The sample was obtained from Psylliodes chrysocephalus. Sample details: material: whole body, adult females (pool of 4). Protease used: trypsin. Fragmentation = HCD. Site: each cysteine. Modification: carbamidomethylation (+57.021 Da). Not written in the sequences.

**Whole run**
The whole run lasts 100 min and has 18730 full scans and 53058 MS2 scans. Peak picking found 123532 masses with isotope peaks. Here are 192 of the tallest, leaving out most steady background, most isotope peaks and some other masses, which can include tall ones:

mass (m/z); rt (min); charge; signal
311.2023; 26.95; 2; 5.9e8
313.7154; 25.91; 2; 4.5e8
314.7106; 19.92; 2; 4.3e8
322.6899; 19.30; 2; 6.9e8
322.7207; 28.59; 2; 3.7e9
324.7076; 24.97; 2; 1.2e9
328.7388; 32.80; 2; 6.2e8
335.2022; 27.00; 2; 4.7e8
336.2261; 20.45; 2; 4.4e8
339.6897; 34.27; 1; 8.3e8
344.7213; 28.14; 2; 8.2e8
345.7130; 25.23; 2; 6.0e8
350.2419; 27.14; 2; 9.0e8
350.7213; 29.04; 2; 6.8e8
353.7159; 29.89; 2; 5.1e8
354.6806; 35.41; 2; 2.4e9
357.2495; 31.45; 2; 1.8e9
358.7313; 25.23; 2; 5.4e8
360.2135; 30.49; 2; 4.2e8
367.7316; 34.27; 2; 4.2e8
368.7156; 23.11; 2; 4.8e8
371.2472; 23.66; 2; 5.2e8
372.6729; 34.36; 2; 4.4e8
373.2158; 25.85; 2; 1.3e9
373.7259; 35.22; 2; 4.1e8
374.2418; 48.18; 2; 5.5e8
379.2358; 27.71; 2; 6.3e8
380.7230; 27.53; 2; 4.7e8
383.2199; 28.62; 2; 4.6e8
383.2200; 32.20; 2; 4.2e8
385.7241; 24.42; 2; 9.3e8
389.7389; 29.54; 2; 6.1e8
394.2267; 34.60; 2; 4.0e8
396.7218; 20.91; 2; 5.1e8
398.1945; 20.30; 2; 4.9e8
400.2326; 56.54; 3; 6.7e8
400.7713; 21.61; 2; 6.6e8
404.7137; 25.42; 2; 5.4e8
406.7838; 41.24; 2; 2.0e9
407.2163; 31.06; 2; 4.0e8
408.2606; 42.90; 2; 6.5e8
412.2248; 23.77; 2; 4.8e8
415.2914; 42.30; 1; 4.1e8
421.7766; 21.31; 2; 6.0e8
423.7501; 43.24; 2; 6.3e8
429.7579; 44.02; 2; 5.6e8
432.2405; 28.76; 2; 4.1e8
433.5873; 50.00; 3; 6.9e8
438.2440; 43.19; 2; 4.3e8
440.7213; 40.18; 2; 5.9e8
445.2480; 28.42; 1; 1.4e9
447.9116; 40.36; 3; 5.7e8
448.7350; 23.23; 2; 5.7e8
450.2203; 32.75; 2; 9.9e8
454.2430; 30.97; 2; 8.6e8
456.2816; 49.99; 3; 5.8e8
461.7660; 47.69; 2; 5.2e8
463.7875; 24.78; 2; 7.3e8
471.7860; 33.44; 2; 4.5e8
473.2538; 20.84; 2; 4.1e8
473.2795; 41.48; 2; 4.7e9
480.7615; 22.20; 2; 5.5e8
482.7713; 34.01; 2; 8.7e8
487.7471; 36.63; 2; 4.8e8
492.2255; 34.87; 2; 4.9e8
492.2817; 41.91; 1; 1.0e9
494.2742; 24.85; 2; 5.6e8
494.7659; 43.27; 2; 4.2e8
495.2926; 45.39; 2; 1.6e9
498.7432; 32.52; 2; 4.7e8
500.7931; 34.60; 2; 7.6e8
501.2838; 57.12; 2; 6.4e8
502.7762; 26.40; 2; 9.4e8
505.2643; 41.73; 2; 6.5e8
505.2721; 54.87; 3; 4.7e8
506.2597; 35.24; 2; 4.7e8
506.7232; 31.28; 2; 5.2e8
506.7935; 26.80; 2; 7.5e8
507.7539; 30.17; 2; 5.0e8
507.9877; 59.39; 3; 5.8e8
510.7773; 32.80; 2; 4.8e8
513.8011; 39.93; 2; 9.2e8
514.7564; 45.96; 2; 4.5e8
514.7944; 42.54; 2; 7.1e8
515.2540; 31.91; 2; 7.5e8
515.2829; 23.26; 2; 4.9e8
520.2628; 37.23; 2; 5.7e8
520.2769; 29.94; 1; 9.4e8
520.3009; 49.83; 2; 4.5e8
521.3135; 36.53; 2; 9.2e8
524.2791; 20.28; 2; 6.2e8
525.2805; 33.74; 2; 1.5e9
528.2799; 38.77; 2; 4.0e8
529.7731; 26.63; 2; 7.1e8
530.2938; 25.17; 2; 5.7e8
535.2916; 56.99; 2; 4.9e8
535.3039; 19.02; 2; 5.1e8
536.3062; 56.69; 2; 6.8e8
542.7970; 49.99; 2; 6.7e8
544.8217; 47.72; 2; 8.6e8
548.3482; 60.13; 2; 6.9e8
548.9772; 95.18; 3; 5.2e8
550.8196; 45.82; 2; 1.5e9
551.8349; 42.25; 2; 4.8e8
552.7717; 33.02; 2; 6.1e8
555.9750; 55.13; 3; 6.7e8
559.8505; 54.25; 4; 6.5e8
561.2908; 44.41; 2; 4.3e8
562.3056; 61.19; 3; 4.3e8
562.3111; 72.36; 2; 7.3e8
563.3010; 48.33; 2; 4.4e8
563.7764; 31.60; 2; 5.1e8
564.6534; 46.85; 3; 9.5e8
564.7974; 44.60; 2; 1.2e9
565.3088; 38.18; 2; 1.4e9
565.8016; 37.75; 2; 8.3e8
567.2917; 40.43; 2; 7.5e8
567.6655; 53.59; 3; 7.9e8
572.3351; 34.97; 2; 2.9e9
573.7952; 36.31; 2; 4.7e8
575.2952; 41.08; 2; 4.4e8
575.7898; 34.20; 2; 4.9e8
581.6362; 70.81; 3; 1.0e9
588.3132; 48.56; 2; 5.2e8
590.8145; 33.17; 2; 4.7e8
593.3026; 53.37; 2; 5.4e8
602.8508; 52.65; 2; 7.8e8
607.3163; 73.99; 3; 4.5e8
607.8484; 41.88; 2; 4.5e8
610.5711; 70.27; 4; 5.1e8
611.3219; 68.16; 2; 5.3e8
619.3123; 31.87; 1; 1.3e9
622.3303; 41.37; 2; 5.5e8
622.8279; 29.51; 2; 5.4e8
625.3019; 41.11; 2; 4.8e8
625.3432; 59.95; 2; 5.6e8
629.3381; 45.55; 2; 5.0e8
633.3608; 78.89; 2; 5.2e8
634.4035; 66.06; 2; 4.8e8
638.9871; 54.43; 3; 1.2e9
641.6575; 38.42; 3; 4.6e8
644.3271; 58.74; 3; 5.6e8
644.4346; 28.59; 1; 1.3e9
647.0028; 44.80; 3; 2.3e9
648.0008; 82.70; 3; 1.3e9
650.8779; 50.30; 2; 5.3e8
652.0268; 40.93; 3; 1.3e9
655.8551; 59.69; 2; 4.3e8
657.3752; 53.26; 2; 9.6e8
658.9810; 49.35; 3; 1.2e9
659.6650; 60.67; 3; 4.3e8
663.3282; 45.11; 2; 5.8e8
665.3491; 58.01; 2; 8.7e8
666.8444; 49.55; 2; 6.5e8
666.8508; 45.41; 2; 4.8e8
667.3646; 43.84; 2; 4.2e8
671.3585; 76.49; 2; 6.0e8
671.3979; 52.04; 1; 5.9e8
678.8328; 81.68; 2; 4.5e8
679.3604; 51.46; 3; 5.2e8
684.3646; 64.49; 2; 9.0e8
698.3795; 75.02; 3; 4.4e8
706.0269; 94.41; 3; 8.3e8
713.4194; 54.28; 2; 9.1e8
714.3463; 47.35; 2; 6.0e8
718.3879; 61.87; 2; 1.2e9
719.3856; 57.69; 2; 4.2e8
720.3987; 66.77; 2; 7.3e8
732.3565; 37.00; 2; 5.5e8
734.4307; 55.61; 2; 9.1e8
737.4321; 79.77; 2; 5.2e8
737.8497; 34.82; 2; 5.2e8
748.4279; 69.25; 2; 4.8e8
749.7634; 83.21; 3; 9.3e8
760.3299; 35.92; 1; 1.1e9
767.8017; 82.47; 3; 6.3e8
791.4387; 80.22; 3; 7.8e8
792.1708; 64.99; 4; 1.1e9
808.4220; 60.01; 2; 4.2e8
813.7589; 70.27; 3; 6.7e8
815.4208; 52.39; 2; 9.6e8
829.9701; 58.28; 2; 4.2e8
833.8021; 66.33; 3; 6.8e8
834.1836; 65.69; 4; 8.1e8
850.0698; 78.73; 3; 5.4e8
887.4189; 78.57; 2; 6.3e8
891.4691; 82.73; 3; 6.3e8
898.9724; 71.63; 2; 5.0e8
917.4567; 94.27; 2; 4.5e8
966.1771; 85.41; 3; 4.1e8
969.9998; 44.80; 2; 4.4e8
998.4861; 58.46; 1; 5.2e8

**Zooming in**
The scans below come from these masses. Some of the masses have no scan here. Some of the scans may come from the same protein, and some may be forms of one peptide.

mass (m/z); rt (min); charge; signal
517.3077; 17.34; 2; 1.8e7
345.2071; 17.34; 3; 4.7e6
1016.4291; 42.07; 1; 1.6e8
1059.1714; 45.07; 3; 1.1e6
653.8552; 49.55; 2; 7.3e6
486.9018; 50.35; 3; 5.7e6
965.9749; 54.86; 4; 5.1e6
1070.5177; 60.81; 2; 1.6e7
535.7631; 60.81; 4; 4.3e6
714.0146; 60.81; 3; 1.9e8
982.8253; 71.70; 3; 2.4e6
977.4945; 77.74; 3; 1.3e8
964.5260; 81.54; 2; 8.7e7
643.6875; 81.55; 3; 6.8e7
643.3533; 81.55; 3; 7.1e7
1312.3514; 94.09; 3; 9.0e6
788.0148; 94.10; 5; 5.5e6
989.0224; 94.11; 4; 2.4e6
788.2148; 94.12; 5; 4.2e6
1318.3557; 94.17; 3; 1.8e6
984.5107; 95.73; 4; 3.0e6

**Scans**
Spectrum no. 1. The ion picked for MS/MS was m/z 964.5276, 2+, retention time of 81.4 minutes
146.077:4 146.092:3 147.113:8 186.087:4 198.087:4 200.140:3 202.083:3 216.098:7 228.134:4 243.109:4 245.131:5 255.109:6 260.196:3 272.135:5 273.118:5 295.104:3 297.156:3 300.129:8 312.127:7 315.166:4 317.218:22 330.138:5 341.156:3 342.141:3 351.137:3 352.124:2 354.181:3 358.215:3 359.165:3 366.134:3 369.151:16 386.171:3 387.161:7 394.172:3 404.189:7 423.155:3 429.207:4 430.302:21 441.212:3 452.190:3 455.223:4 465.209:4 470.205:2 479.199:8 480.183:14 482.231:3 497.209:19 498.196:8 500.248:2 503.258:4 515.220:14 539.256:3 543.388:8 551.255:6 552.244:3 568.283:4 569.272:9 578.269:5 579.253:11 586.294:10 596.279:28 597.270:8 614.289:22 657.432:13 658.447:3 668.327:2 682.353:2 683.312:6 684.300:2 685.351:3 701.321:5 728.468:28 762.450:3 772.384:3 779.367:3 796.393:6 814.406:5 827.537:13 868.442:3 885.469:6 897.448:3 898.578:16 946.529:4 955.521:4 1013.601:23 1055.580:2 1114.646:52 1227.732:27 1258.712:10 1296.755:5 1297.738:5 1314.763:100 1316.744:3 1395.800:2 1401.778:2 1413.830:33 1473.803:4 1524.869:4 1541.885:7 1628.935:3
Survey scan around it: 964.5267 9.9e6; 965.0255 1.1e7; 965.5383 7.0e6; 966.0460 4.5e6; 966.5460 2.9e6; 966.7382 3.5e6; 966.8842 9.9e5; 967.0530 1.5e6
Peptide: GGAGGSQVSLTDAVANILGIK
Certainty: 0.99
Source protein: Fatty acid synthase (PSYICH_LOCUS15116, A0A9P0DBQ1)
Fragment annotation: 1314.763 (y13), 1114.646 (y11), 1413.830 (y14), 728.468 (y7), 596.279 (b8-H2O), 1227.732 (y12), 1013.601 (y10), 614.289 (b8), 317.218 (y3), 430.302 (y4), 497.209 (b7-H2O), 898.578 (y9), 369.151 (b6-H2O), 515.220 (b7), 657.432 (y6), 827.537 (y8), 586.294 (a8), 147.113 (y1), 543.388 (y5), 300.129 (b5), 498.196 (b7-NH3), 387.161 (b6), 1541.885 (y15), 216.098 (internal SQ), 683.312 (b9-H2O), 796.393 (b10-H2O), 255.109 (internal GSQ-H2O), 1296.755 (y13-H2O), 701.321 (b9), 273.118 (internal GSQ), 272.135 (a5), 330.138 (internal GGSQ), 814.406 (b10), 1297.738 (y13-NH3), 198.087 (internal SQ-H2O), 243.109 (b4), 1524.869 (y15-NH3), 315.166 (internal SQV), 955.521 (prec-H2O++), 186.087 (b3), 228.134 (internal QV), 260.196 (y2), 297.156 (internal SQV-H2O), 762.450 (y15-H2O++), 200.140 (internal QV-CO), 1628.935 (y16), 359.165 (a6), 202.083 (internal GGS), 897.448 (b11-H2O), 684.300 (b9-NH3)

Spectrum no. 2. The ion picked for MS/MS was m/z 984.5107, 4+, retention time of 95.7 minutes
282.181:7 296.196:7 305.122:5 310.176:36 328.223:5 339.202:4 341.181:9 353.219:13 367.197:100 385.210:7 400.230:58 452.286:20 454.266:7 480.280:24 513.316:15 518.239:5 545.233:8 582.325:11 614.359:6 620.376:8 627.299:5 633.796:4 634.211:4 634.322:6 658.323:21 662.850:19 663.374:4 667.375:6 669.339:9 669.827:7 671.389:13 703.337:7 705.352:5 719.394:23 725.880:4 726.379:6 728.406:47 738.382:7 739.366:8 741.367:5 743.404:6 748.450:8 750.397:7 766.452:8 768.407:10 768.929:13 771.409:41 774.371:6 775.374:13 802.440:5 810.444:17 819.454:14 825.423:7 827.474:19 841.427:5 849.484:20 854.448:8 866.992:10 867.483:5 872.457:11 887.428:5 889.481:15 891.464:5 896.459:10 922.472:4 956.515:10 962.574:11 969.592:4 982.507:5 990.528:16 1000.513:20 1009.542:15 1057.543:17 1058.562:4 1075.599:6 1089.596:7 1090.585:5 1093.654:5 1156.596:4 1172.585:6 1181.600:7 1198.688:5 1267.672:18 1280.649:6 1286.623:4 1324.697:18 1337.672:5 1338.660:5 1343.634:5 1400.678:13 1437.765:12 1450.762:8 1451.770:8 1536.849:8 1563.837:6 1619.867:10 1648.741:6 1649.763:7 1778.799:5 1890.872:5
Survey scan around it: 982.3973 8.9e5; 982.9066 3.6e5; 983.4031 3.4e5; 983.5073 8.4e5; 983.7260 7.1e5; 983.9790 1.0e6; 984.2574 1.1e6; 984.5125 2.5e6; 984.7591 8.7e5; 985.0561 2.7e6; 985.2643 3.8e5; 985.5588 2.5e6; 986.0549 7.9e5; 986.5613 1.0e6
Peptide: Q(deam)VVGLPATAIQWGAIGDVGLILETMGGNDTEVGGTLPQR
Certainty: 0.80
Other possibilities: QVVGLPATAIQ(deam)WGAIGDVGLILETMGGNDTEVGGTLPQR (prob. 0.10)
Source protein: Fatty acid synthase (PSYICH_LOCUS15116, A0A9P0DBQ1)
Fragment annotation (first sequence): 367.197 (b4-H2O), 400.230 (y3), 728.406 (y7), 310.176 (b3-H2O), 480.280 (b5-H2O), 827.474 (y8), 1057.543 (y10), 810.444 (y8-NH3), 513.316 (y4), 1400.678 (y14), 671.389 (y6), 582.325 (internal PATAIQ), 956.515 (y9), 341.181 (internal PATA), 454.266 (internal PATAI), 750.397 (b8-NH3), 282.181 (internal LPA), 385.210 (b4), 1563.837 (b16), 614.359 (y5), 1172.585 (y11), 1343.634 (y13), 339.202 (internal LPQ), 1286.623 (y12)

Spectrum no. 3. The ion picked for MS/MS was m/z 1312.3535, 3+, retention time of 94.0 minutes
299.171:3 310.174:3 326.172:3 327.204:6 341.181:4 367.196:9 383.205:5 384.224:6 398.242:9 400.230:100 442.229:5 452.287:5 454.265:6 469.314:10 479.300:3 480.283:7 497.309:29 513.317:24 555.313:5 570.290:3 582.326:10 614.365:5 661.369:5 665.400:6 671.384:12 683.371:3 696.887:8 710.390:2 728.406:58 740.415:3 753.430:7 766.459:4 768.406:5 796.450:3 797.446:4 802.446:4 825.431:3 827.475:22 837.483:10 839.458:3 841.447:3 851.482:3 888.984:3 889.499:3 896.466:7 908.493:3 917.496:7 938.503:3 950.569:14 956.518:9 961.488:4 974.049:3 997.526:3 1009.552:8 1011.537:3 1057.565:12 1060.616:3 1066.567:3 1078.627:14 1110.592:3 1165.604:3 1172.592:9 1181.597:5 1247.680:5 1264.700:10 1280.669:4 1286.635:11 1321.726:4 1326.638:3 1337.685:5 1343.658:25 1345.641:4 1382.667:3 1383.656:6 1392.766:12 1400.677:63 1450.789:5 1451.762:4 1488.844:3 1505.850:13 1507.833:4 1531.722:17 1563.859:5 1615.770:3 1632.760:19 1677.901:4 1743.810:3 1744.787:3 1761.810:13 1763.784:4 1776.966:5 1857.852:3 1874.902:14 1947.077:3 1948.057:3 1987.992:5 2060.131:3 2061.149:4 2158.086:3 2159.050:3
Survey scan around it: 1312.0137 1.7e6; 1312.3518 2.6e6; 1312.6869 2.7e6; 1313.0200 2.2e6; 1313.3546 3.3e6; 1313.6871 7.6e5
Peptide: QVVGLPATAIQWGAIGDVGLILETMGGNDTEVGGTLPQR picked at isotope +1
Certainty: 0.99
Source protein: Fatty acid synthase (PSYICH_LOCUS15116, A0A9P0DBQ1)
Fragment annotation: 400.230 (y3), 1400.677 (y14), 728.406 (y7), 497.309 (b5), 1343.658 (y13), 513.317 (y4), 827.475 (y8), 1632.760 (y16), 1531.722 (y15), 950.569 (b10), 1874.902 (y18), 1078.627 (b11), 1761.810 (y17), 1505.850 (b15), 671.384 (y6), 1057.565 (y10), 1392.766 (b14), 1286.635 (y12), 1264.700 (b12), 837.483 (b9), 582.326 (internal PATAIQ), 469.314 (a5), 1172.592 (y11), 367.196 (b4-NH3), 956.518 (y9), 480.283 (b5-NH3), 384.224 (b4), 1383.656 (y14-NH3), 454.265 (internal PATAI), 665.400 (b7), 327.204 (b3), 1776.966 (b18), 1987.992 (y19), 383.205 (y3-NH3), 1247.680 (b12-NH3), 614.365 (y5), 1677.901 (b17), 341.181 (internal PATA), 1321.726 (b13), 479.300 (b5-H2O), 1744.787 (y17-NH3), 310.174 (b3-NH3), 1857.852 (y18-NH3), 2158.086 (y21), 1382.667 (y14-H2O), 1326.638 (y13-NH3), 1947.077 (b20), 938.503 (y9-H2O), 1060.616 (b11-H2O), 299.171 (y5-NH3++), 1743.810 (y17-H2O), 710.390 (y7-H2O)

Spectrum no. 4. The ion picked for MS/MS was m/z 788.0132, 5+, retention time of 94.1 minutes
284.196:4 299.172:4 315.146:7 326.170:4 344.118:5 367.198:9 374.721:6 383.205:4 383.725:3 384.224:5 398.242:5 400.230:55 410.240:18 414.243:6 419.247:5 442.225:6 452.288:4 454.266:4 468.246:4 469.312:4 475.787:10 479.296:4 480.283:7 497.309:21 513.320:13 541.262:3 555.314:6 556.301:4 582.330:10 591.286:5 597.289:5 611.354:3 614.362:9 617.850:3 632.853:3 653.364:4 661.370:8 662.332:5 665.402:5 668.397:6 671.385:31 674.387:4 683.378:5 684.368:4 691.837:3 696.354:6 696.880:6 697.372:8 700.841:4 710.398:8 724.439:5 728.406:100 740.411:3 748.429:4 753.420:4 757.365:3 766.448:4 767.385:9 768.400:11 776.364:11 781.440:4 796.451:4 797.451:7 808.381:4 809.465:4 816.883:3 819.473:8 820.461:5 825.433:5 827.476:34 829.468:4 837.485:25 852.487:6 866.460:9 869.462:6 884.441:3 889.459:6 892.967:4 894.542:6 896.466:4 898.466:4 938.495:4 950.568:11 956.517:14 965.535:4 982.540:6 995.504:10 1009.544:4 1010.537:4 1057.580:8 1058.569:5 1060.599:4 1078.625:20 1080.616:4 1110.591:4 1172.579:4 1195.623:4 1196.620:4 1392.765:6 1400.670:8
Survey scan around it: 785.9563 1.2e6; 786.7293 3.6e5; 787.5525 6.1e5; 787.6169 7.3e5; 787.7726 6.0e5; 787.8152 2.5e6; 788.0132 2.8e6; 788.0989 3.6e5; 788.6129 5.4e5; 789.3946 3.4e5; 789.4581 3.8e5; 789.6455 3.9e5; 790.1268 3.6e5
Peptide: QVVGLPATAIQWGAIGDVGLILETMGGNDTEVGGTLPQR picked at isotope +2
Certainty: 0.99
Source protein: Fatty acid synthase (PSYICH_LOCUS15116, A0A9P0DBQ1)
Fragment annotation: 728.406 (y7), 400.230 (y3), 827.476 (y8), 671.385 (y6), 837.485 (b9), 497.309 (b5), 1078.625 (b11), 956.517 (y9), 513.320 (y4), 950.568 (b10), 614.362 (y5), 367.198 (b4-NH3), 1400.670 (y14), 710.398 (y7-H2O), 819.473 (b9-H2O), 480.283 (b5-NH3), 315.146 (internal QW), 1392.765 (b14), 414.243 (y8++), 665.402 (b7), 344.118 (internal GGND), 384.224 (b4), 820.461 (b9-NH3), 479.296 (b5-H2O), 469.312 (a5), 809.465 (y8-H2O), 938.495 (y9-H2O), 748.429 (b8-H2O), 700.841 (y14++), 383.205 (y3-NH3), 1172.579 (y11), 454.266 (internal PATAI), 808.381 (y16-NH3++), 299.172 (y5-NH3++), 284.196 (internal GLI), 766.448 (b8), 816.883 (y16++), 757.365 (y15-H2O++), 691.837 (y14-H2O++)

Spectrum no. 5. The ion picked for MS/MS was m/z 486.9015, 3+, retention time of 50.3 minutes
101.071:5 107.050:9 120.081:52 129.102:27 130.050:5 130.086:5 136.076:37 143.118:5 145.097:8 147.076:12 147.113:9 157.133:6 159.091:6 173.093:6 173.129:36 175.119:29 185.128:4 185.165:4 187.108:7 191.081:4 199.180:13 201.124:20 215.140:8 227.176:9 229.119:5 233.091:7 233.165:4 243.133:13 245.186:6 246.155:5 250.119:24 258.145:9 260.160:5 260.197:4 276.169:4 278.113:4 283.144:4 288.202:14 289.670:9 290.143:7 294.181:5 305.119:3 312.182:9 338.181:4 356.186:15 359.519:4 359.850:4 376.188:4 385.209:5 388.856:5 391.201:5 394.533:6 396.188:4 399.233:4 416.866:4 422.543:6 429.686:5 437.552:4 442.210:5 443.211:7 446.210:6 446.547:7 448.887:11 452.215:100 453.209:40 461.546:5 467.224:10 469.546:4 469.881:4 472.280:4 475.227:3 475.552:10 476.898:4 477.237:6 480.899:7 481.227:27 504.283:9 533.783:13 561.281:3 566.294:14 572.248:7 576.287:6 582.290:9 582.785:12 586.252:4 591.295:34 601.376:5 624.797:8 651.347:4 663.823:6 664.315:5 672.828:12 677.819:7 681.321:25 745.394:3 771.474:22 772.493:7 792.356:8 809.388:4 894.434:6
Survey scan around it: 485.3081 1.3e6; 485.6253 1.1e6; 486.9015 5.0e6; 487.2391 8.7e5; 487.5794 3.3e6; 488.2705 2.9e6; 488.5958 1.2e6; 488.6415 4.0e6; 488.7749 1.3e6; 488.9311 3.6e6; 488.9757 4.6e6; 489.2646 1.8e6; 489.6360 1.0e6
Peptide: NYDLVLSAQEIR with a calcium ion in place of two protons (+37.947 Da); the site is not settled
Certainty: 0.50
Source protein: Fatty acid synthase (PSYICH_LOCUS15116, A0A9P0DBQ1), if the peptide is right
Fragment annotation: 136.076 (immonium Y), 591.295 (y10++), 175.119 (y1), 481.227 (prec-NH3+++), 250.119 (a2), 288.202 (y2), 533.783 (y9++), 672.828 (y11++), 582.785 (y10-NH3++), 448.887 (y11+++), 582.290 (y10-H2O++), 480.899 (prec-H2O+++), 394.533 (y10+++), 477.237 (y8++), 663.823 (y11-H2O++), 664.315 (y11-NH3++), 101.071 (immonium Q), 278.113 (b2)

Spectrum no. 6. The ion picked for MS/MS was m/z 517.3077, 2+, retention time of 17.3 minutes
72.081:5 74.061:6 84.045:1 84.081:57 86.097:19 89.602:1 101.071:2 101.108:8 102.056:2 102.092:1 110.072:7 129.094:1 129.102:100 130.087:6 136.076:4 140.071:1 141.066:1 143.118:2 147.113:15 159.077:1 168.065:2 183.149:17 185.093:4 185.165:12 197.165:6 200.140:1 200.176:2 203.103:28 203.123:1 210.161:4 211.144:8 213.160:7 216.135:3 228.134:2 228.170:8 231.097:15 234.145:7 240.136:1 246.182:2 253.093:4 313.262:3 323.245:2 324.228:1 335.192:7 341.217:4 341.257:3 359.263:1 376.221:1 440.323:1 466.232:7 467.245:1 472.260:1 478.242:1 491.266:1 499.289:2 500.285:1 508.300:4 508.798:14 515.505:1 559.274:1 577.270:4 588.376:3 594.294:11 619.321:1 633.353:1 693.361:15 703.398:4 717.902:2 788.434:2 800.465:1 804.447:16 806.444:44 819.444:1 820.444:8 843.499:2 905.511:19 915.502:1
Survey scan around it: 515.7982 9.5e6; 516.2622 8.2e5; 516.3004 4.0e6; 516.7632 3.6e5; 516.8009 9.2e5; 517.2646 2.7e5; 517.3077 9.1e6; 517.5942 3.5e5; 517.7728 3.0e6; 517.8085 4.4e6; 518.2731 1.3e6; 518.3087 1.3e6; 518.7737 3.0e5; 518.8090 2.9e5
Peptide: KVLVQMTSK
Certainty: 0.99
Source protein: Fatty acid synthase (PSYICH_LOCUS15116, A0A9P0DBQ1)
Fragment annotation: 129.102 (y1-H2O), 84.081 (immonium K-NH3), 806.444 (y7), 86.097 (immonium L/I), 905.511 (y8), 693.361 (y6), 147.113 (y1), 508.798 (prec-NH3++), 594.294 (y5), 228.170 (b2), 101.108 (a1), 211.144 (b2-NH3), 234.145 (y2), 466.232 (y4), 335.192 (y3), 130.087 (y1-NH3), 74.061 (immonium T), 72.081 (immonium V), 508.300 (prec-H2O++), 577.270 (y5-NH3), 210.161 (b2-H2O), 341.217 (internal LVQ), 216.135 (y2-H2O), 313.262 (a3), 341.257 (b3), 101.071 (immonium Q), 788.434 (y7-H2O), 200.176 (a2), 323.245 (b3-H2O), 324.228 (b3-NH3), 84.045 (immonium Q-NH3), 440.323 (b4), 472.260 (internal LVQM), 800.465 (b7)

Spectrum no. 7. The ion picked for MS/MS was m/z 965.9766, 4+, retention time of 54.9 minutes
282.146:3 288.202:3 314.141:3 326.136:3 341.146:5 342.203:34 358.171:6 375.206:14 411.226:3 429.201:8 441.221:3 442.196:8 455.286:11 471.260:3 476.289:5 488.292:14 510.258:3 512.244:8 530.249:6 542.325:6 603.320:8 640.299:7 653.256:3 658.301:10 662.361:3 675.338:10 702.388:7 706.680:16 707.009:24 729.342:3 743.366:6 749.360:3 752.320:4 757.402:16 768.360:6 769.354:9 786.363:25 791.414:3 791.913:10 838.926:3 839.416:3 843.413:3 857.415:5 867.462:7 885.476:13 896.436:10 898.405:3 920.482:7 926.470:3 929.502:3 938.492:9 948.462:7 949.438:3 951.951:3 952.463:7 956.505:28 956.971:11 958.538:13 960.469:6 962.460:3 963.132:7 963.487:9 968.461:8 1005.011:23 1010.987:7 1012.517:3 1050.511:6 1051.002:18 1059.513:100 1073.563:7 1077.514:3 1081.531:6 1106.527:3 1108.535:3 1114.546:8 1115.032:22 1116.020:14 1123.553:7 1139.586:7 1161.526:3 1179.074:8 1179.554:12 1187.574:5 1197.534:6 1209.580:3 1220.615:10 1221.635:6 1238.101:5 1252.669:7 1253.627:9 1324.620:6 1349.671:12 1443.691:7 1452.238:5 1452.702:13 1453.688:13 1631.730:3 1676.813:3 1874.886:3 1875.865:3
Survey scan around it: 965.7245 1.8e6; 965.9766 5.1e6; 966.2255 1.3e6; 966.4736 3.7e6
Peptide: LVELSTGGGAAPTTETQQPTQDNNVEFDQKVDIMPK picked at isotope +2
Certainty: 0.99
Source protein: Fatty acid synthase (PSYICH_LOCUS15116, A0A9P0DBQ1)
Fragment annotation: 1059.513 (y18++), 342.203 (b3), 956.505 (b11), 707.009 (y18+++ M+1), 1115.032 (y19-NH3++), 1051.002 (y18-NH3++), 757.402 (b8), 706.680 (y18+++), 375.206 (y3), 488.292 (y4), 885.476 (b10), 958.538 (y8), 1349.671 (y11), 455.286 (b4), 658.301 (internal PTTETQ), 675.338 (y11++), 1220.615 (y10), 896.436 (y15++), 938.492 (b11-H2O), 603.320 (y5), 968.461 (y25+++), 429.201 (internal PTTE), 1179.074 (y20-NH3++), 1114.546 (y19-H2O++), 442.196 (internal PTQD), 1010.987 (y17++), 1443.691 (y25-NH3++), 1123.553 (y19++), 702.388 (y6), 867.462 (b10-H2O), 1073.563 (y9), 1050.511 (y18-H2O++), 530.249 (internal PTTET), 960.469 (y16++), 358.171 (internal TQQ), 542.325 (b5), 1187.574 (y20++), 1238.101 (y21++), 1106.527 (y31+++), 1676.813 (y14), 471.260 (y4-NH3), 838.926 (y14++), 749.360 (y19+++), 951.951 (y16-NH3++)

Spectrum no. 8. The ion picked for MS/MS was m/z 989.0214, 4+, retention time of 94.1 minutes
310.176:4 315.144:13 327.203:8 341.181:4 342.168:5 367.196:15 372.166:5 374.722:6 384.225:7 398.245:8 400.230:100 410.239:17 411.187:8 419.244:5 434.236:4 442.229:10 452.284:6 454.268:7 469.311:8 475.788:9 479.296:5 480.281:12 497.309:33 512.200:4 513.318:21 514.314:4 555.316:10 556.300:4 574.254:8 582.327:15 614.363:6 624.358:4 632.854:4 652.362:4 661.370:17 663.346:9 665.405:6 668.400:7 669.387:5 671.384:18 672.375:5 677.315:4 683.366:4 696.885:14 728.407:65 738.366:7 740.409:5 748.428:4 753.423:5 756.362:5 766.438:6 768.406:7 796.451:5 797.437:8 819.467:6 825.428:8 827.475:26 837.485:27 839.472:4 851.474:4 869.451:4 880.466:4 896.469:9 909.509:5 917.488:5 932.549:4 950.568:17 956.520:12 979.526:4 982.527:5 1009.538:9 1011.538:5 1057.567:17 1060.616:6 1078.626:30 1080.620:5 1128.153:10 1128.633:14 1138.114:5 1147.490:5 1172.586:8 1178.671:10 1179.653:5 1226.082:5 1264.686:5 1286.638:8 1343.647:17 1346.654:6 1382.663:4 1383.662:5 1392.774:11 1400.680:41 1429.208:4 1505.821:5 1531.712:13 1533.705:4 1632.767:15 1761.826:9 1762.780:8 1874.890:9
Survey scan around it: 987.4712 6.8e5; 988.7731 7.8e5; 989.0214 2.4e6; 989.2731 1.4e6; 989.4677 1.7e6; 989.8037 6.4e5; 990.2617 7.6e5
Peptide: QVVGLPATAIQWGAIGDVGLILETM(ox)GGNDTEVGGTLPQR picked at isotope +3
Certainty: 0.99
Source protein: Fatty acid synthase (PSYICH_LOCUS15116, A0A9P0DBQ1)
Fragment annotation: 400.230 (y3), 728.407 (y7), 1400.680 (y14), 497.309 (b5), 1078.626 (b11), 837.485 (b9), 827.475 (y8), 513.318 (y4), 671.384 (y6), 950.568 (b10), 1343.647 (y13), 1057.567 (y10), 367.196 (b4-NH3), 582.327 (internal PATAIQ), 315.144 (internal QW), 956.520 (y9), 480.281 (b5-NH3), 1392.774 (b14), 1286.638 (y12), 1172.586 (y11), 469.311 (a5), 327.203 (b3), 454.268 (internal PATAI), 384.225 (b4), 614.363 (y5), 1060.616 (b11-H2O), 665.405 (b7), 819.467 (b9-H2O), 479.296 (b5-H2O), 372.166 (internal QWG), 1383.662 (y14-NH3), 932.549 (b10-H2O), 341.181 (internal PATA), 310.176 (b3-NH3), 1382.663 (y14-H2O)

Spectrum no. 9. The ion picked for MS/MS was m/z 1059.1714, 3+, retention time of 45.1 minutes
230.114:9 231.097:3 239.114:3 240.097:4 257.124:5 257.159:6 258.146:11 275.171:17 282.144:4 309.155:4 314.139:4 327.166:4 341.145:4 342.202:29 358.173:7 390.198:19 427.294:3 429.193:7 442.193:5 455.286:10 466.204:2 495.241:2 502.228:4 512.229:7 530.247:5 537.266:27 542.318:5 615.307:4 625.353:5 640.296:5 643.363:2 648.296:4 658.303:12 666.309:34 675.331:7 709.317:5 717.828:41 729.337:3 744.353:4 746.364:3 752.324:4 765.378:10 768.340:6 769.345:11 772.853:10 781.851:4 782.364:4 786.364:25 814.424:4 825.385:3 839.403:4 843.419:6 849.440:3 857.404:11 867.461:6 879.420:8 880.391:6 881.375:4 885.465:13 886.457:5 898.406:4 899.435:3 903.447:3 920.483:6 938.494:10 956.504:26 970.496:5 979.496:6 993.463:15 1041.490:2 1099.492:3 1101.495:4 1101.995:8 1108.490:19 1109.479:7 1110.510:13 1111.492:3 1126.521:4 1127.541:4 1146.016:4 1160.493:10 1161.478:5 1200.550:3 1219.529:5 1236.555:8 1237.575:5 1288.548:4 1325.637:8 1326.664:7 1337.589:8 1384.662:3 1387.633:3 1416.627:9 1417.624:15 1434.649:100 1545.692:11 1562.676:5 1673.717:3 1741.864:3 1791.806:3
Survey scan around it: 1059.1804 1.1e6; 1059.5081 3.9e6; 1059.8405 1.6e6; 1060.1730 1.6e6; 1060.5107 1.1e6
Peptide: LVELSTGGGAAPTTETQQPTQDNNVEFDQK
Certainty: 0.99
Source protein: Fatty acid synthase (PSYICH_LOCUS15116, A0A9P0DBQ1)
Fragment annotation: 1434.649 (y12), 717.828 (y12++), 666.309 (y5), 342.202 (b3), 537.266 (y4), 956.504 (b11), 1108.490 (y9), 390.198 (y3), 275.171 (y2), 1417.624 (y12-NH3), 993.463 (y8), 1110.510 (y19++), 885.465 (b10), 658.303 (internal PTTETQ), 1545.692 (y13-NH3), 258.146 (y2-NH3), 772.853 (y13-H2O++), 455.286 (b4), 938.494 (b11-H2O), 765.378 (y6), 1416.627 (y12-H2O), 230.114 (internal TQ), 1337.589 (y11), 879.420 (y7), 1236.555 (y10), 1101.995 (y19-NH3++), 358.173 (internal TQQ), 257.159 (y2-H2O), 867.461 (b10-H2O), 442.193 (internal PTQD), 257.124 (internal QQ), 1219.529 (y10-NH3), 530.247 (internal PTTET), 625.353 (b6-H2O), 709.317 (y12-NH3++), 542.318 (b5), 327.166 (internal QPT), 648.296 (y5-H2O), 1101.495 (y19-H2O++), 309.155 (internal QPT-H2O), 781.851 (y13++), 814.424 (b9), 1146.016 (y20++), 427.294 (a4), 1791.806 (y15), 231.097 (internal TE), 1741.864 (b18), 643.363 (b6)

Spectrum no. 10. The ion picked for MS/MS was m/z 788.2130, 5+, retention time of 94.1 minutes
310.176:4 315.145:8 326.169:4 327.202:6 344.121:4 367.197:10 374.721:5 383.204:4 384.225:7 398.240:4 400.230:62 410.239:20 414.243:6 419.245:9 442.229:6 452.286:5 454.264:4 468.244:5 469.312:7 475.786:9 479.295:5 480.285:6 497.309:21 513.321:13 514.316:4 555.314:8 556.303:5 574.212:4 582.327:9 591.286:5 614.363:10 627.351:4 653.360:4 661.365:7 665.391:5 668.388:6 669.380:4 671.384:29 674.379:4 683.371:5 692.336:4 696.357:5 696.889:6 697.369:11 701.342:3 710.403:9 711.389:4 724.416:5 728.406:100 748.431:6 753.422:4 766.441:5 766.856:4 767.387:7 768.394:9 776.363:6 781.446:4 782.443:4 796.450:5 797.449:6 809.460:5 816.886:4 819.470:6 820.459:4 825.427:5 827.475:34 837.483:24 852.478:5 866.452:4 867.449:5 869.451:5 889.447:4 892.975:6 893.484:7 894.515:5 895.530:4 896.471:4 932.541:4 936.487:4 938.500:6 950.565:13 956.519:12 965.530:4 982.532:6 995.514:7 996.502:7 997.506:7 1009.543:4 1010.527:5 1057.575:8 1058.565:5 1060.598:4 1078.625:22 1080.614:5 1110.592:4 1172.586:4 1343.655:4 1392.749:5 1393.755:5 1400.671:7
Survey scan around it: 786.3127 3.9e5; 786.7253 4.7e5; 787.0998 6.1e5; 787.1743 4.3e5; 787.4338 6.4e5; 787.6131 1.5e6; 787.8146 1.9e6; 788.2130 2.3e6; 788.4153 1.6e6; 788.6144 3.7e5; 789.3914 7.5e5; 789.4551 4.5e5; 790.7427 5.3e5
Peptide: QVVGLPATAIQWGAIGDVGLILETMGGNDTEVGGTLPQR picked at isotope +3
Certainty: 0.95
Source protein: Fatty acid synthase (PSYICH_LOCUS15116, A0A9P0DBQ1)
Fragment annotation: 728.406 (y7), 400.230 (y3), 827.475 (y8), 671.384 (y6), 837.483 (b9), 1078.625 (b11), 497.309 (b5), 950.565 (b10), 513.321 (y4), 956.519 (y9), 367.197 (b4-NH3), 614.363 (y5), 710.403 (y7-H2O), 582.327 (internal PATAIQ), 1057.575 (y10), 315.145 (internal QW), 1400.671 (y14), 384.225 (b4), 469.312 (a5), 414.243 (y8++), 819.470 (b9-H2O), 480.285 (b5-NH3), 938.500 (y9-H2O), 748.431 (b8-H2O), 327.202 (b3), 766.441 (b8), 665.391 (b7), 1393.755 (b14 M+1), 1392.749 (b14), 479.295 (b5-H2O), 809.460 (y8-H2O), 711.389 (y7-NH3), 344.121 (internal GGND), 454.264 (internal PATAI), 383.204 (y3-NH3), 816.886 (y16++), 1343.655 (y13), 692.336 (y14-NH3++), 310.176 (b3-NH3), 820.459 (b9-NH3), 1172.586 (y11)

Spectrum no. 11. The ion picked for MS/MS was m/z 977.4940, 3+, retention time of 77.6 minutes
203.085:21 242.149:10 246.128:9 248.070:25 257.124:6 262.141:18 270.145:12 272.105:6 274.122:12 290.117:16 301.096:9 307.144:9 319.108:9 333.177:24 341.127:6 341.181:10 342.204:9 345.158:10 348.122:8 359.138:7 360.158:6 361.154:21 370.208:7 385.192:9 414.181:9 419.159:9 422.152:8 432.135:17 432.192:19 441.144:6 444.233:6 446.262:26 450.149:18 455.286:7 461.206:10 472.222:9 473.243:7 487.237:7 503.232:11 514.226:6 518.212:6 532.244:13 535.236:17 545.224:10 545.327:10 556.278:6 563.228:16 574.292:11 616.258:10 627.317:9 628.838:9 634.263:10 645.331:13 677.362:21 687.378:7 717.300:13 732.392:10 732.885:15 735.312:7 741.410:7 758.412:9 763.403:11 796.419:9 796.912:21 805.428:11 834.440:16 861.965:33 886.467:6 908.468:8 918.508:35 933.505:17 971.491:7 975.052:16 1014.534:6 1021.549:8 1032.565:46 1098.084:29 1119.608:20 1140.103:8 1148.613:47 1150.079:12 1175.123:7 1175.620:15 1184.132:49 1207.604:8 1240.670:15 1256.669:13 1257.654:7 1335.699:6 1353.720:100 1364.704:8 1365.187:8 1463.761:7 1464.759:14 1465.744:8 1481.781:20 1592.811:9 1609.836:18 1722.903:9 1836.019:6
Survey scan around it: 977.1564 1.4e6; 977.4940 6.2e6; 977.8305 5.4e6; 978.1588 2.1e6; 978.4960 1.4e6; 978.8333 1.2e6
Peptide: MASCLATMDILLQQPHSVVASMVLADK picked at isotope +1
Certainty: 0.99
Source protein: Fatty acid synthase (PSYICH_LOCUS15116, A0A9P0DBQ1)
Fragment annotation: 1353.720 (y13), 1184.132 (y22++), 1148.613 (y21++), 1032.565 (y10), 918.508 (y17++), 861.965 (y16++), 1098.084 (y20++), 446.262 (y4), 248.070 (internal SC), 333.177 (y3), 796.912 (y15-NH3++), 361.154 (internal SCL), 203.085 (b2), 677.362 (y13++), 1481.781 (y14), 1119.608 (y11), 432.192 (internal ASCL), 450.149 (b4), 1609.836 (y15), 262.141 (y2), 432.135 (b4-H2O), 933.505 (y9), 535.236 (a5), 975.052 (y18++), 290.117 (b3), 563.228 (b5), 834.440 (y8), 732.885 (y14-NH3++), 1240.670 (y23++), 1175.620 (y22-NH3++), 1464.759 (y14-NH3), 1256.669 (y12), 717.300 (b7-H2O), 274.122 (internal CL), 763.403 (y7), 805.428 (y15++), 345.158 (internal CLA), 634.263 (b6), 545.327 (y5), 545.224 (b5-H2O), 242.149 (internal LQ), 732.392 (y14-H2O++), 616.258 (b6-H2O), 461.206 (internal TMDI), 1592.811 (y15-NH3), 319.108 (internal ASC), 301.096 (internal ASC-H2O), 246.128 (internal CL-CO), 1722.903 (y16), 628.838 (y12++), 342.204 (internal DIL), 796.419 (y15-H2O++), 419.159 (internal ATMD), 348.122 (internal TMD), 1140.103 (y21-NH3++), 422.152 (a4), 455.286 (internal DILL), 473.243 (internal MDIL), 370.208 (internal LQQ), 971.491 (prec-NH3+++), 735.312 (b7), 1463.761 (y14-H2O), 1175.123 (y22-H2O++), 1335.699 (y13-H2O), 1836.019 (y17), 360.158 (internal MDI), 272.105 (b3-H2O), 257.124 (internal QQ)

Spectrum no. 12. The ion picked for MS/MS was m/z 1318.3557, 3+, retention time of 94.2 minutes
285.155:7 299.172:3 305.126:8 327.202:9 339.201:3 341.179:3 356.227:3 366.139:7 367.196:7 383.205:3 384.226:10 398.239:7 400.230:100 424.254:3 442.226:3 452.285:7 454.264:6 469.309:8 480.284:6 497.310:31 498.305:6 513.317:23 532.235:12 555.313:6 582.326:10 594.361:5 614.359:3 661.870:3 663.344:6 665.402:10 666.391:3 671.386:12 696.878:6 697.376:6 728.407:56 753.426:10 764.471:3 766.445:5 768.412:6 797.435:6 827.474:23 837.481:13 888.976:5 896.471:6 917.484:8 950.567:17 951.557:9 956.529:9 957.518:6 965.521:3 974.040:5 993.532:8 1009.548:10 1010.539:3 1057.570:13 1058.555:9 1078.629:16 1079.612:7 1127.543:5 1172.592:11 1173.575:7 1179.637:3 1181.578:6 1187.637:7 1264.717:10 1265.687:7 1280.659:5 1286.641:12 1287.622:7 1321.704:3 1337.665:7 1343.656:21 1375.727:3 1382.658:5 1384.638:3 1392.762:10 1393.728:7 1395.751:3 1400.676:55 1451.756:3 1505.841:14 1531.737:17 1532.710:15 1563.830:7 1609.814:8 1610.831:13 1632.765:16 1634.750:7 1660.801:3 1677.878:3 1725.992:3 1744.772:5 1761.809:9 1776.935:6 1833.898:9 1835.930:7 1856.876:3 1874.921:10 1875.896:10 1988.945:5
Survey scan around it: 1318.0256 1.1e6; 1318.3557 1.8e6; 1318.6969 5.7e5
Peptide: QVVGLPATAIQWGAIGDVGLILETM(ox)GGNDTEVGGTLPQR picked at isotope +3
Certainty: 0.98
Source protein: Fatty acid synthase (PSYICH_LOCUS15116, A0A9P0DBQ1)
Fragment annotation: 400.230 (y3), 728.407 (y7), 1400.676 (y14), 497.310 (b5), 827.474 (y8), 513.317 (y4), 1343.656 (y13), 950.567 (b10), 1078.629 (b11), 1505.841 (b15), 1057.570 (y10), 837.481 (b9), 1286.641 (y12), 671.386 (y6), 1172.592 (y11), 384.226 (b4), 1392.762 (b14), 665.402 (b7), 582.326 (internal PATAIQ), 1264.717 (b12), 956.529 (y9), 327.202 (b3), 367.196 (b4-NH3), 480.284 (b5-NH3), 1776.935 (b18), 454.264 (internal PATAI), 766.445 (b8), 1382.658 (y14-H2O), 594.361 (b6), 339.201 (internal LPQ), 614.359 (y5), 341.179 (internal PATA), 383.205 (y3-NH3), 1321.704 (b13), 299.172 (y5-NH3++), 1677.878 (b17), 356.227 (a4), 1375.727 (b14-NH3)

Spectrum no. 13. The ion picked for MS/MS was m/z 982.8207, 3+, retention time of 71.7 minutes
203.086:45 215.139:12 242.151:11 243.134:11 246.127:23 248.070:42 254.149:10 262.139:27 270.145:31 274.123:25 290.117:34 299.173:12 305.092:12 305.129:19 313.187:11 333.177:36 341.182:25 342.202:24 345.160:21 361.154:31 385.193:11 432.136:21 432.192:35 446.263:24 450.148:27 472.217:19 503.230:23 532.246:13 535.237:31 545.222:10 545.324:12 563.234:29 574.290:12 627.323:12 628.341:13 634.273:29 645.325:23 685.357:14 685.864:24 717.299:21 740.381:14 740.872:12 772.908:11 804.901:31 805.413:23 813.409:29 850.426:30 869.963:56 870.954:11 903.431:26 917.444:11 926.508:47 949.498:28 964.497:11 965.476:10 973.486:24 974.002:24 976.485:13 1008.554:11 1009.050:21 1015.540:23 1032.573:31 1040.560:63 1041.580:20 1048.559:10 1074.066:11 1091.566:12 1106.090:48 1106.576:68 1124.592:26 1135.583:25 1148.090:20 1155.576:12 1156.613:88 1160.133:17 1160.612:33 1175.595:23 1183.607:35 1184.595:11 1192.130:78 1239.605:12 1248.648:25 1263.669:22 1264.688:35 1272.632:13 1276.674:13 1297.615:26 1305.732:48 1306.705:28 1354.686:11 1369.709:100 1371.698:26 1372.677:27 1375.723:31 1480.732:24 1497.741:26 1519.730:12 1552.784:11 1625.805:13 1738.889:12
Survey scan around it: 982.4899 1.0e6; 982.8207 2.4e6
Peptide: MASCLATMDILLQQPHSVVASM(ox)VLADK picked at isotope +1
Certainty: 0.99
Source protein: Fatty acid synthase (PSYICH_LOCUS15116, A0A9P0DBQ1)
Fragment annotation: 1369.709 (y13), 1156.613 (y21++), 1192.130 (y22++), 1040.560 (y19++), 869.963 (y16++), 1106.090 (y20++), 926.508 (y17++), 203.086 (b2), 248.070 (internal SC), 333.177 (y3), 432.192 (internal ASCL), 1183.607 (y22-NH3++), 290.117 (b3), 804.901 (y15-NH3++), 361.154 (internal SCL), 535.237 (a5), 850.426 (y8), 563.234 (b5), 634.273 (b6), 813.409 (y15++), 949.498 (y9), 450.148 (b4), 262.139 (y2), 274.123 (internal CL), 1135.583 (y11), 1248.648 (y23++), 685.864 (y13++ M+1), 342.202 (internal DIL), 446.263 (y4), 1480.732 (y14-NH3), 246.127 (internal CL-CO), 1009.050 (y19-CH4SO++ M+1), 345.160 (internal CLA), 717.299 (b7-H2O), 432.136 (b4-H2O), 1148.090 (y21-NH3++), 740.381 (y14-H2O++), 685.357 (y13++), 1625.805 (y15), 976.485 (prec-H2O+++), 740.872 (y14-NH3++), 545.324 (y5), 1738.889 (y16), 242.151 (internal LQ), 1008.554 (y19-CH4SO++), 545.222 (b5-H2O), 1048.559 (y10)

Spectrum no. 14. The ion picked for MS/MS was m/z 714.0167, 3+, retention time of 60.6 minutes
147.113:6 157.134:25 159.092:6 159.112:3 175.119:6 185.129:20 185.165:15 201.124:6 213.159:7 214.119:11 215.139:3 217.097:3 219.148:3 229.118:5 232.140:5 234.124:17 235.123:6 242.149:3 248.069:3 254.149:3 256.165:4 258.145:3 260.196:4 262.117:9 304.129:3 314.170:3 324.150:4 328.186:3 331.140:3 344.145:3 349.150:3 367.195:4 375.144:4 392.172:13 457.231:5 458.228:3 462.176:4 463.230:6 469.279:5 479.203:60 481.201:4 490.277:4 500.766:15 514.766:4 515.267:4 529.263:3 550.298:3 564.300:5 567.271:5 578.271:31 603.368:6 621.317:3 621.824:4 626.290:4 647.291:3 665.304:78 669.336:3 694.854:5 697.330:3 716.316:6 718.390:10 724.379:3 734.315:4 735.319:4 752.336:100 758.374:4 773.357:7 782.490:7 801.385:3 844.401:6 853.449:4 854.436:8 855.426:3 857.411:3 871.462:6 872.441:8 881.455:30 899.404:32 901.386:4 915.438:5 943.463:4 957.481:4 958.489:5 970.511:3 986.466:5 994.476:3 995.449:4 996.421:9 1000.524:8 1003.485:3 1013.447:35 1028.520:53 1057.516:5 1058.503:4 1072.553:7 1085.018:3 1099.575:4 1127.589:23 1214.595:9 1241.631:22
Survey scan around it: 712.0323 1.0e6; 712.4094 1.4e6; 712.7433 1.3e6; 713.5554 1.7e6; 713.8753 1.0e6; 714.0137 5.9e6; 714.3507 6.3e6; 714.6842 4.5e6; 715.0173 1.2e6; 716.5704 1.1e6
Peptide: ALAPHLDYFVNFSSVSCGR
Certainty: 0.99
Source protein: Fatty acid synthase (PSYICH_LOCUS15116, A0A9P0DBQ1)
Fragment annotation: 752.336 (y7), 665.304 (y6), 479.203 (y4), 1028.520 (b9), 1013.447 (y9), 899.404 (y8), 578.271 (y5), 881.455 (b8), 157.134 (a2), 1127.589 (b10), 1241.631 (b11), 185.129 (b2), 234.124 (internal NF-CO), 392.172 (y3), 214.119 (internal VN), 718.390 (b7), 996.421 (y9-NH3), 262.117 (internal NF), 1000.524 (a9), 773.357 (internal PHLDYF), 175.119 (y1), 201.124 (internal LD-CO), 463.230 (internal PHLD), 229.118 (internal LD), 694.854 (b12++), 232.140 (y2), 564.300 (b10++), 462.176 (y4-NH3), 626.290 (internal PHLDY), 324.150 (y6-H2O++), 490.277 (b5), 515.267 (b9++ M+1), 375.144 (y3-NH3), 256.165 (b3), 514.766 (b9++), 621.824 (b11++ M+1), 331.140 (internal NFS-H2O), 621.317 (b11++), 647.291 (y6-H2O), 349.150 (internal NFS), 248.069 (internal SC)

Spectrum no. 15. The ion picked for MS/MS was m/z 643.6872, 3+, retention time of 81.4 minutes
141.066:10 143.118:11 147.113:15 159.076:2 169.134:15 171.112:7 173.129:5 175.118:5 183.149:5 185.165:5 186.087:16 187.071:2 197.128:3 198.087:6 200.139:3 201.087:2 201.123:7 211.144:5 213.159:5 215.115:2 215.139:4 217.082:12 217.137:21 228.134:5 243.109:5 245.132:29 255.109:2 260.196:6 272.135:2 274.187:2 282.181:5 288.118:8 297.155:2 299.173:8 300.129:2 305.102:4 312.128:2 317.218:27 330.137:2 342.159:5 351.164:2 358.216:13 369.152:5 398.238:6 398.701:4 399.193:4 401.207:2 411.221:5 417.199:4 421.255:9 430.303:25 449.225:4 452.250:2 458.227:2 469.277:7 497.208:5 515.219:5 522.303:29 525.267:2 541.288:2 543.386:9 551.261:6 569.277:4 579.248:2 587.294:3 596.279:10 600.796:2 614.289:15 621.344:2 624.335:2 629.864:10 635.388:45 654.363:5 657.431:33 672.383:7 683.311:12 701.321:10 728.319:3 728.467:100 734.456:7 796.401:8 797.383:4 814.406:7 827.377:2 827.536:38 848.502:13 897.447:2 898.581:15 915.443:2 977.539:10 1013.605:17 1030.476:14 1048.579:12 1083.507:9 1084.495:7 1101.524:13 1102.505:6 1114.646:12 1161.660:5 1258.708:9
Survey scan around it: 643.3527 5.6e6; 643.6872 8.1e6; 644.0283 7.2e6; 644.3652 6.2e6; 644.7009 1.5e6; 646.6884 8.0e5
Peptide: GGAGGSQVSLTDAVANILGIK picked at isotope +1
Certainty: 0.99
Source protein: Fatty acid synthase (PSYICH_LOCUS15116, A0A9P0DBQ1)
Fragment annotation: 728.467 (y7), 827.536 (y8), 657.431 (y6), 317.218 (y3), 430.303 (y4), 1013.605 (y10), 186.087 (b3), 614.289 (b8), 147.113 (y1), 1030.476 (b12), 1101.524 (b13), 683.311 (b9-H2O), 1114.646 (y11), 217.082 (internal TD), 143.118 (internal AV-CO), 701.321 (b9), 596.279 (b8-H2O), 543.386 (y5), 1083.507 (b13-H2O), 288.118 (internal TDA), 796.401 (b10-H2O), 299.173 (internal ANI), 814.406 (b10), 1084.495 (b13-NH3), 171.112 (internal AV), 201.123 (internal SL), 398.238 (internal VANI), 260.196 (y2), 243.109 (b4), 515.219 (b7), 173.129 (internal SL-CO), 497.208 (b7-H2O), 369.152 (b6-H2O), 228.134 (internal QV), 797.383 (b10-NH3), 417.199 (internal SLTD), 215.139 (internal LT), 197.128 (internal LT-H2O), 200.139 (internal QV-CO), 187.071 (internal DA), 215.115 (a4), 272.135 (a5), 897.447 (b11-H2O), 300.129 (b5), 159.076 (internal DA-CO)

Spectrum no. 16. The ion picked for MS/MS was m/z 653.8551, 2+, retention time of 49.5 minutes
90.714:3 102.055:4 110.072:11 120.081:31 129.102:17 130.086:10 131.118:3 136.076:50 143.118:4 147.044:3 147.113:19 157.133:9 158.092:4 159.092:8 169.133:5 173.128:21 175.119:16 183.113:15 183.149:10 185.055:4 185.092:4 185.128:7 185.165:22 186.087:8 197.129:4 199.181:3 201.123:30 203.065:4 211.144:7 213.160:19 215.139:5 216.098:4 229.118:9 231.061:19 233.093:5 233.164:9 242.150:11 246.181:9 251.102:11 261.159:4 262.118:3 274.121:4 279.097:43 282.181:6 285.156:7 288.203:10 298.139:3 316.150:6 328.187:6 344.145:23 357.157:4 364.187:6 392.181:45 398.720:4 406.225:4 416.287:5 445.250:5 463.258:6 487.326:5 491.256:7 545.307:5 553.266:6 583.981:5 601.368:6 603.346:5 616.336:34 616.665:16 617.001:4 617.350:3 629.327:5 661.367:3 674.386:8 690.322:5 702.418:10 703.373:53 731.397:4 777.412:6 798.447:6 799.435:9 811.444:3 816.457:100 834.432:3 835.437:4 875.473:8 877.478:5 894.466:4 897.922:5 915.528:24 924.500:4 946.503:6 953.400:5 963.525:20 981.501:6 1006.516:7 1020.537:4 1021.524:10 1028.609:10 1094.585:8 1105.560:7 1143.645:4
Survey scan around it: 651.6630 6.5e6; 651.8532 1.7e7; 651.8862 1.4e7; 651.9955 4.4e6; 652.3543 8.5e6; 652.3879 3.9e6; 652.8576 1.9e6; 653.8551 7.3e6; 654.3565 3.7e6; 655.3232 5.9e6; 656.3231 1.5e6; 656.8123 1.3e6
Peptide: YDLVLSAQEIR
Certainty: 0.99
Source protein: Fatty acid synthase (PSYICH_LOCUS15116, A0A9P0DBQ1)
Fragment annotation: 816.457 (y7), 703.373 (y6), 136.076 (immonium Y), 392.181 (b3), 279.097 (b2), 616.336 (y5), 201.123 (internal LS), 915.528 (y8), 185.165 (internal LV-CO), 173.128 (internal LS-CO), 213.160 (internal LV), 175.119 (y1), 183.113 (internal LS-H2O), 251.102 (a2), 288.203 (y2), 1028.609 (y9), 799.435 (y7-NH3), 229.118 (internal DL), 328.187 (internal DLV), 364.187 (a3), 798.447 (y7-H2O), 545.307 (y4), 1143.645 (y10), 102.055 (immonium E), 158.092 (y1-NH3)

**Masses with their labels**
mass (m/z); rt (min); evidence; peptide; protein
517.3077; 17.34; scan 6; KVLVQMTSK; Fatty acid synthase (A0A9P0DBQ1)
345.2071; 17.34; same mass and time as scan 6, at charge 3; KVLVQMTSK; Fatty acid synthase (A0A9P0DBQ1)
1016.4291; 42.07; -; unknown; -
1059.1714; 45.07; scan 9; LVELSTGGGAAPTTETQQPTQDNNVEFDQK; Fatty acid synthase (A0A9P0DBQ1)
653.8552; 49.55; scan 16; YDLVLSAQEIR; Fatty acid synthase (A0A9P0DBQ1)
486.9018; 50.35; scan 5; NYDLVLSAQEIR with a calcium ion in place of two protons (+37.947 Da) (unlocalised) (uncertain); Fatty acid synthase (A0A9P0DBQ1), if the peptide is right
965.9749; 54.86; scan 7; LVELSTGGGAAPTTETQQPTQDNNVEFDQKVDIMPK picked at isotope +2; Fatty acid synthase (A0A9P0DBQ1)
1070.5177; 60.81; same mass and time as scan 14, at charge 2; ALAPHLDYFVNFSSVSCGR; Fatty acid synthase (A0A9P0DBQ1)
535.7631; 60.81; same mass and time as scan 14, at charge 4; ALAPHLDYFVNFSSVSCGR; Fatty acid synthase (A0A9P0DBQ1)
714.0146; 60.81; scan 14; ALAPHLDYFVNFSSVSCGR; Fatty acid synthase (A0A9P0DBQ1)
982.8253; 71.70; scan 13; MASCLATMDILLQQPHSVVASM(ox)VLADK picked at isotope +1; Fatty acid synthase (A0A9P0DBQ1)
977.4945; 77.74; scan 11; MASCLATMDILLQQPHSVVASMVLADK picked at isotope +1; Fatty acid synthase (A0A9P0DBQ1)
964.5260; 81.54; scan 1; GGAGGSQVSLTDAVANILGIK; Fatty acid synthase (A0A9P0DBQ1)
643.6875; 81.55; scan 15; GGAGGSQVSLTDAVANILGIK picked at isotope +1; Fatty acid synthase (A0A9P0DBQ1)
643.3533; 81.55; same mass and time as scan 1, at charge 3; GGAGGSQVSLTDAVANILGIK; Fatty acid synthase (A0A9P0DBQ1)
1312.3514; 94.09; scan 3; QVVGLPATAIQWGAIGDVGLILETMGGNDTEVGGTLPQR picked at isotope +1; Fatty acid synthase (A0A9P0DBQ1)
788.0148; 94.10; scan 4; QVVGLPATAIQWGAIGDVGLILETMGGNDTEVGGTLPQR picked at isotope +2; Fatty acid synthase (A0A9P0DBQ1)
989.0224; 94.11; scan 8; QVVGLPATAIQWGAIGDVGLILETM(ox)GGNDTEVGGTLPQR picked at isotope +3; Fatty acid synthase (A0A9P0DBQ1)
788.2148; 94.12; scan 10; QVVGLPATAIQWGAIGDVGLILETMGGNDTEVGGTLPQR picked at isotope +3; Fatty acid synthase (A0A9P0DBQ1)
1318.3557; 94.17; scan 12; QVVGLPATAIQWGAIGDVGLILETM(ox)GGNDTEVGGTLPQR picked at isotope +3; Fatty acid synthase (A0A9P0DBQ1)
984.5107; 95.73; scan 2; Q(deam)VVGLPATAIQWGAIGDVGLILETMGGNDTEVGGTLPQR (uncertain); Fatty acid synthase (A0A9P0DBQ1)

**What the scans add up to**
- Scans 1, 2, 3, 4, 6, 7, 8, 9, 10, 11, 12, 13, 14, 15 and 16: 8 peptides of Fatty acid synthase (PSYICH_LOCUS15116, A0A9P0DBQ1). These scans cover residues 1898-1916, 1939-2004, 2007-2027, 2059-2069 and 2076-2120 of its 2380 residues. Scan 5 may belong here too.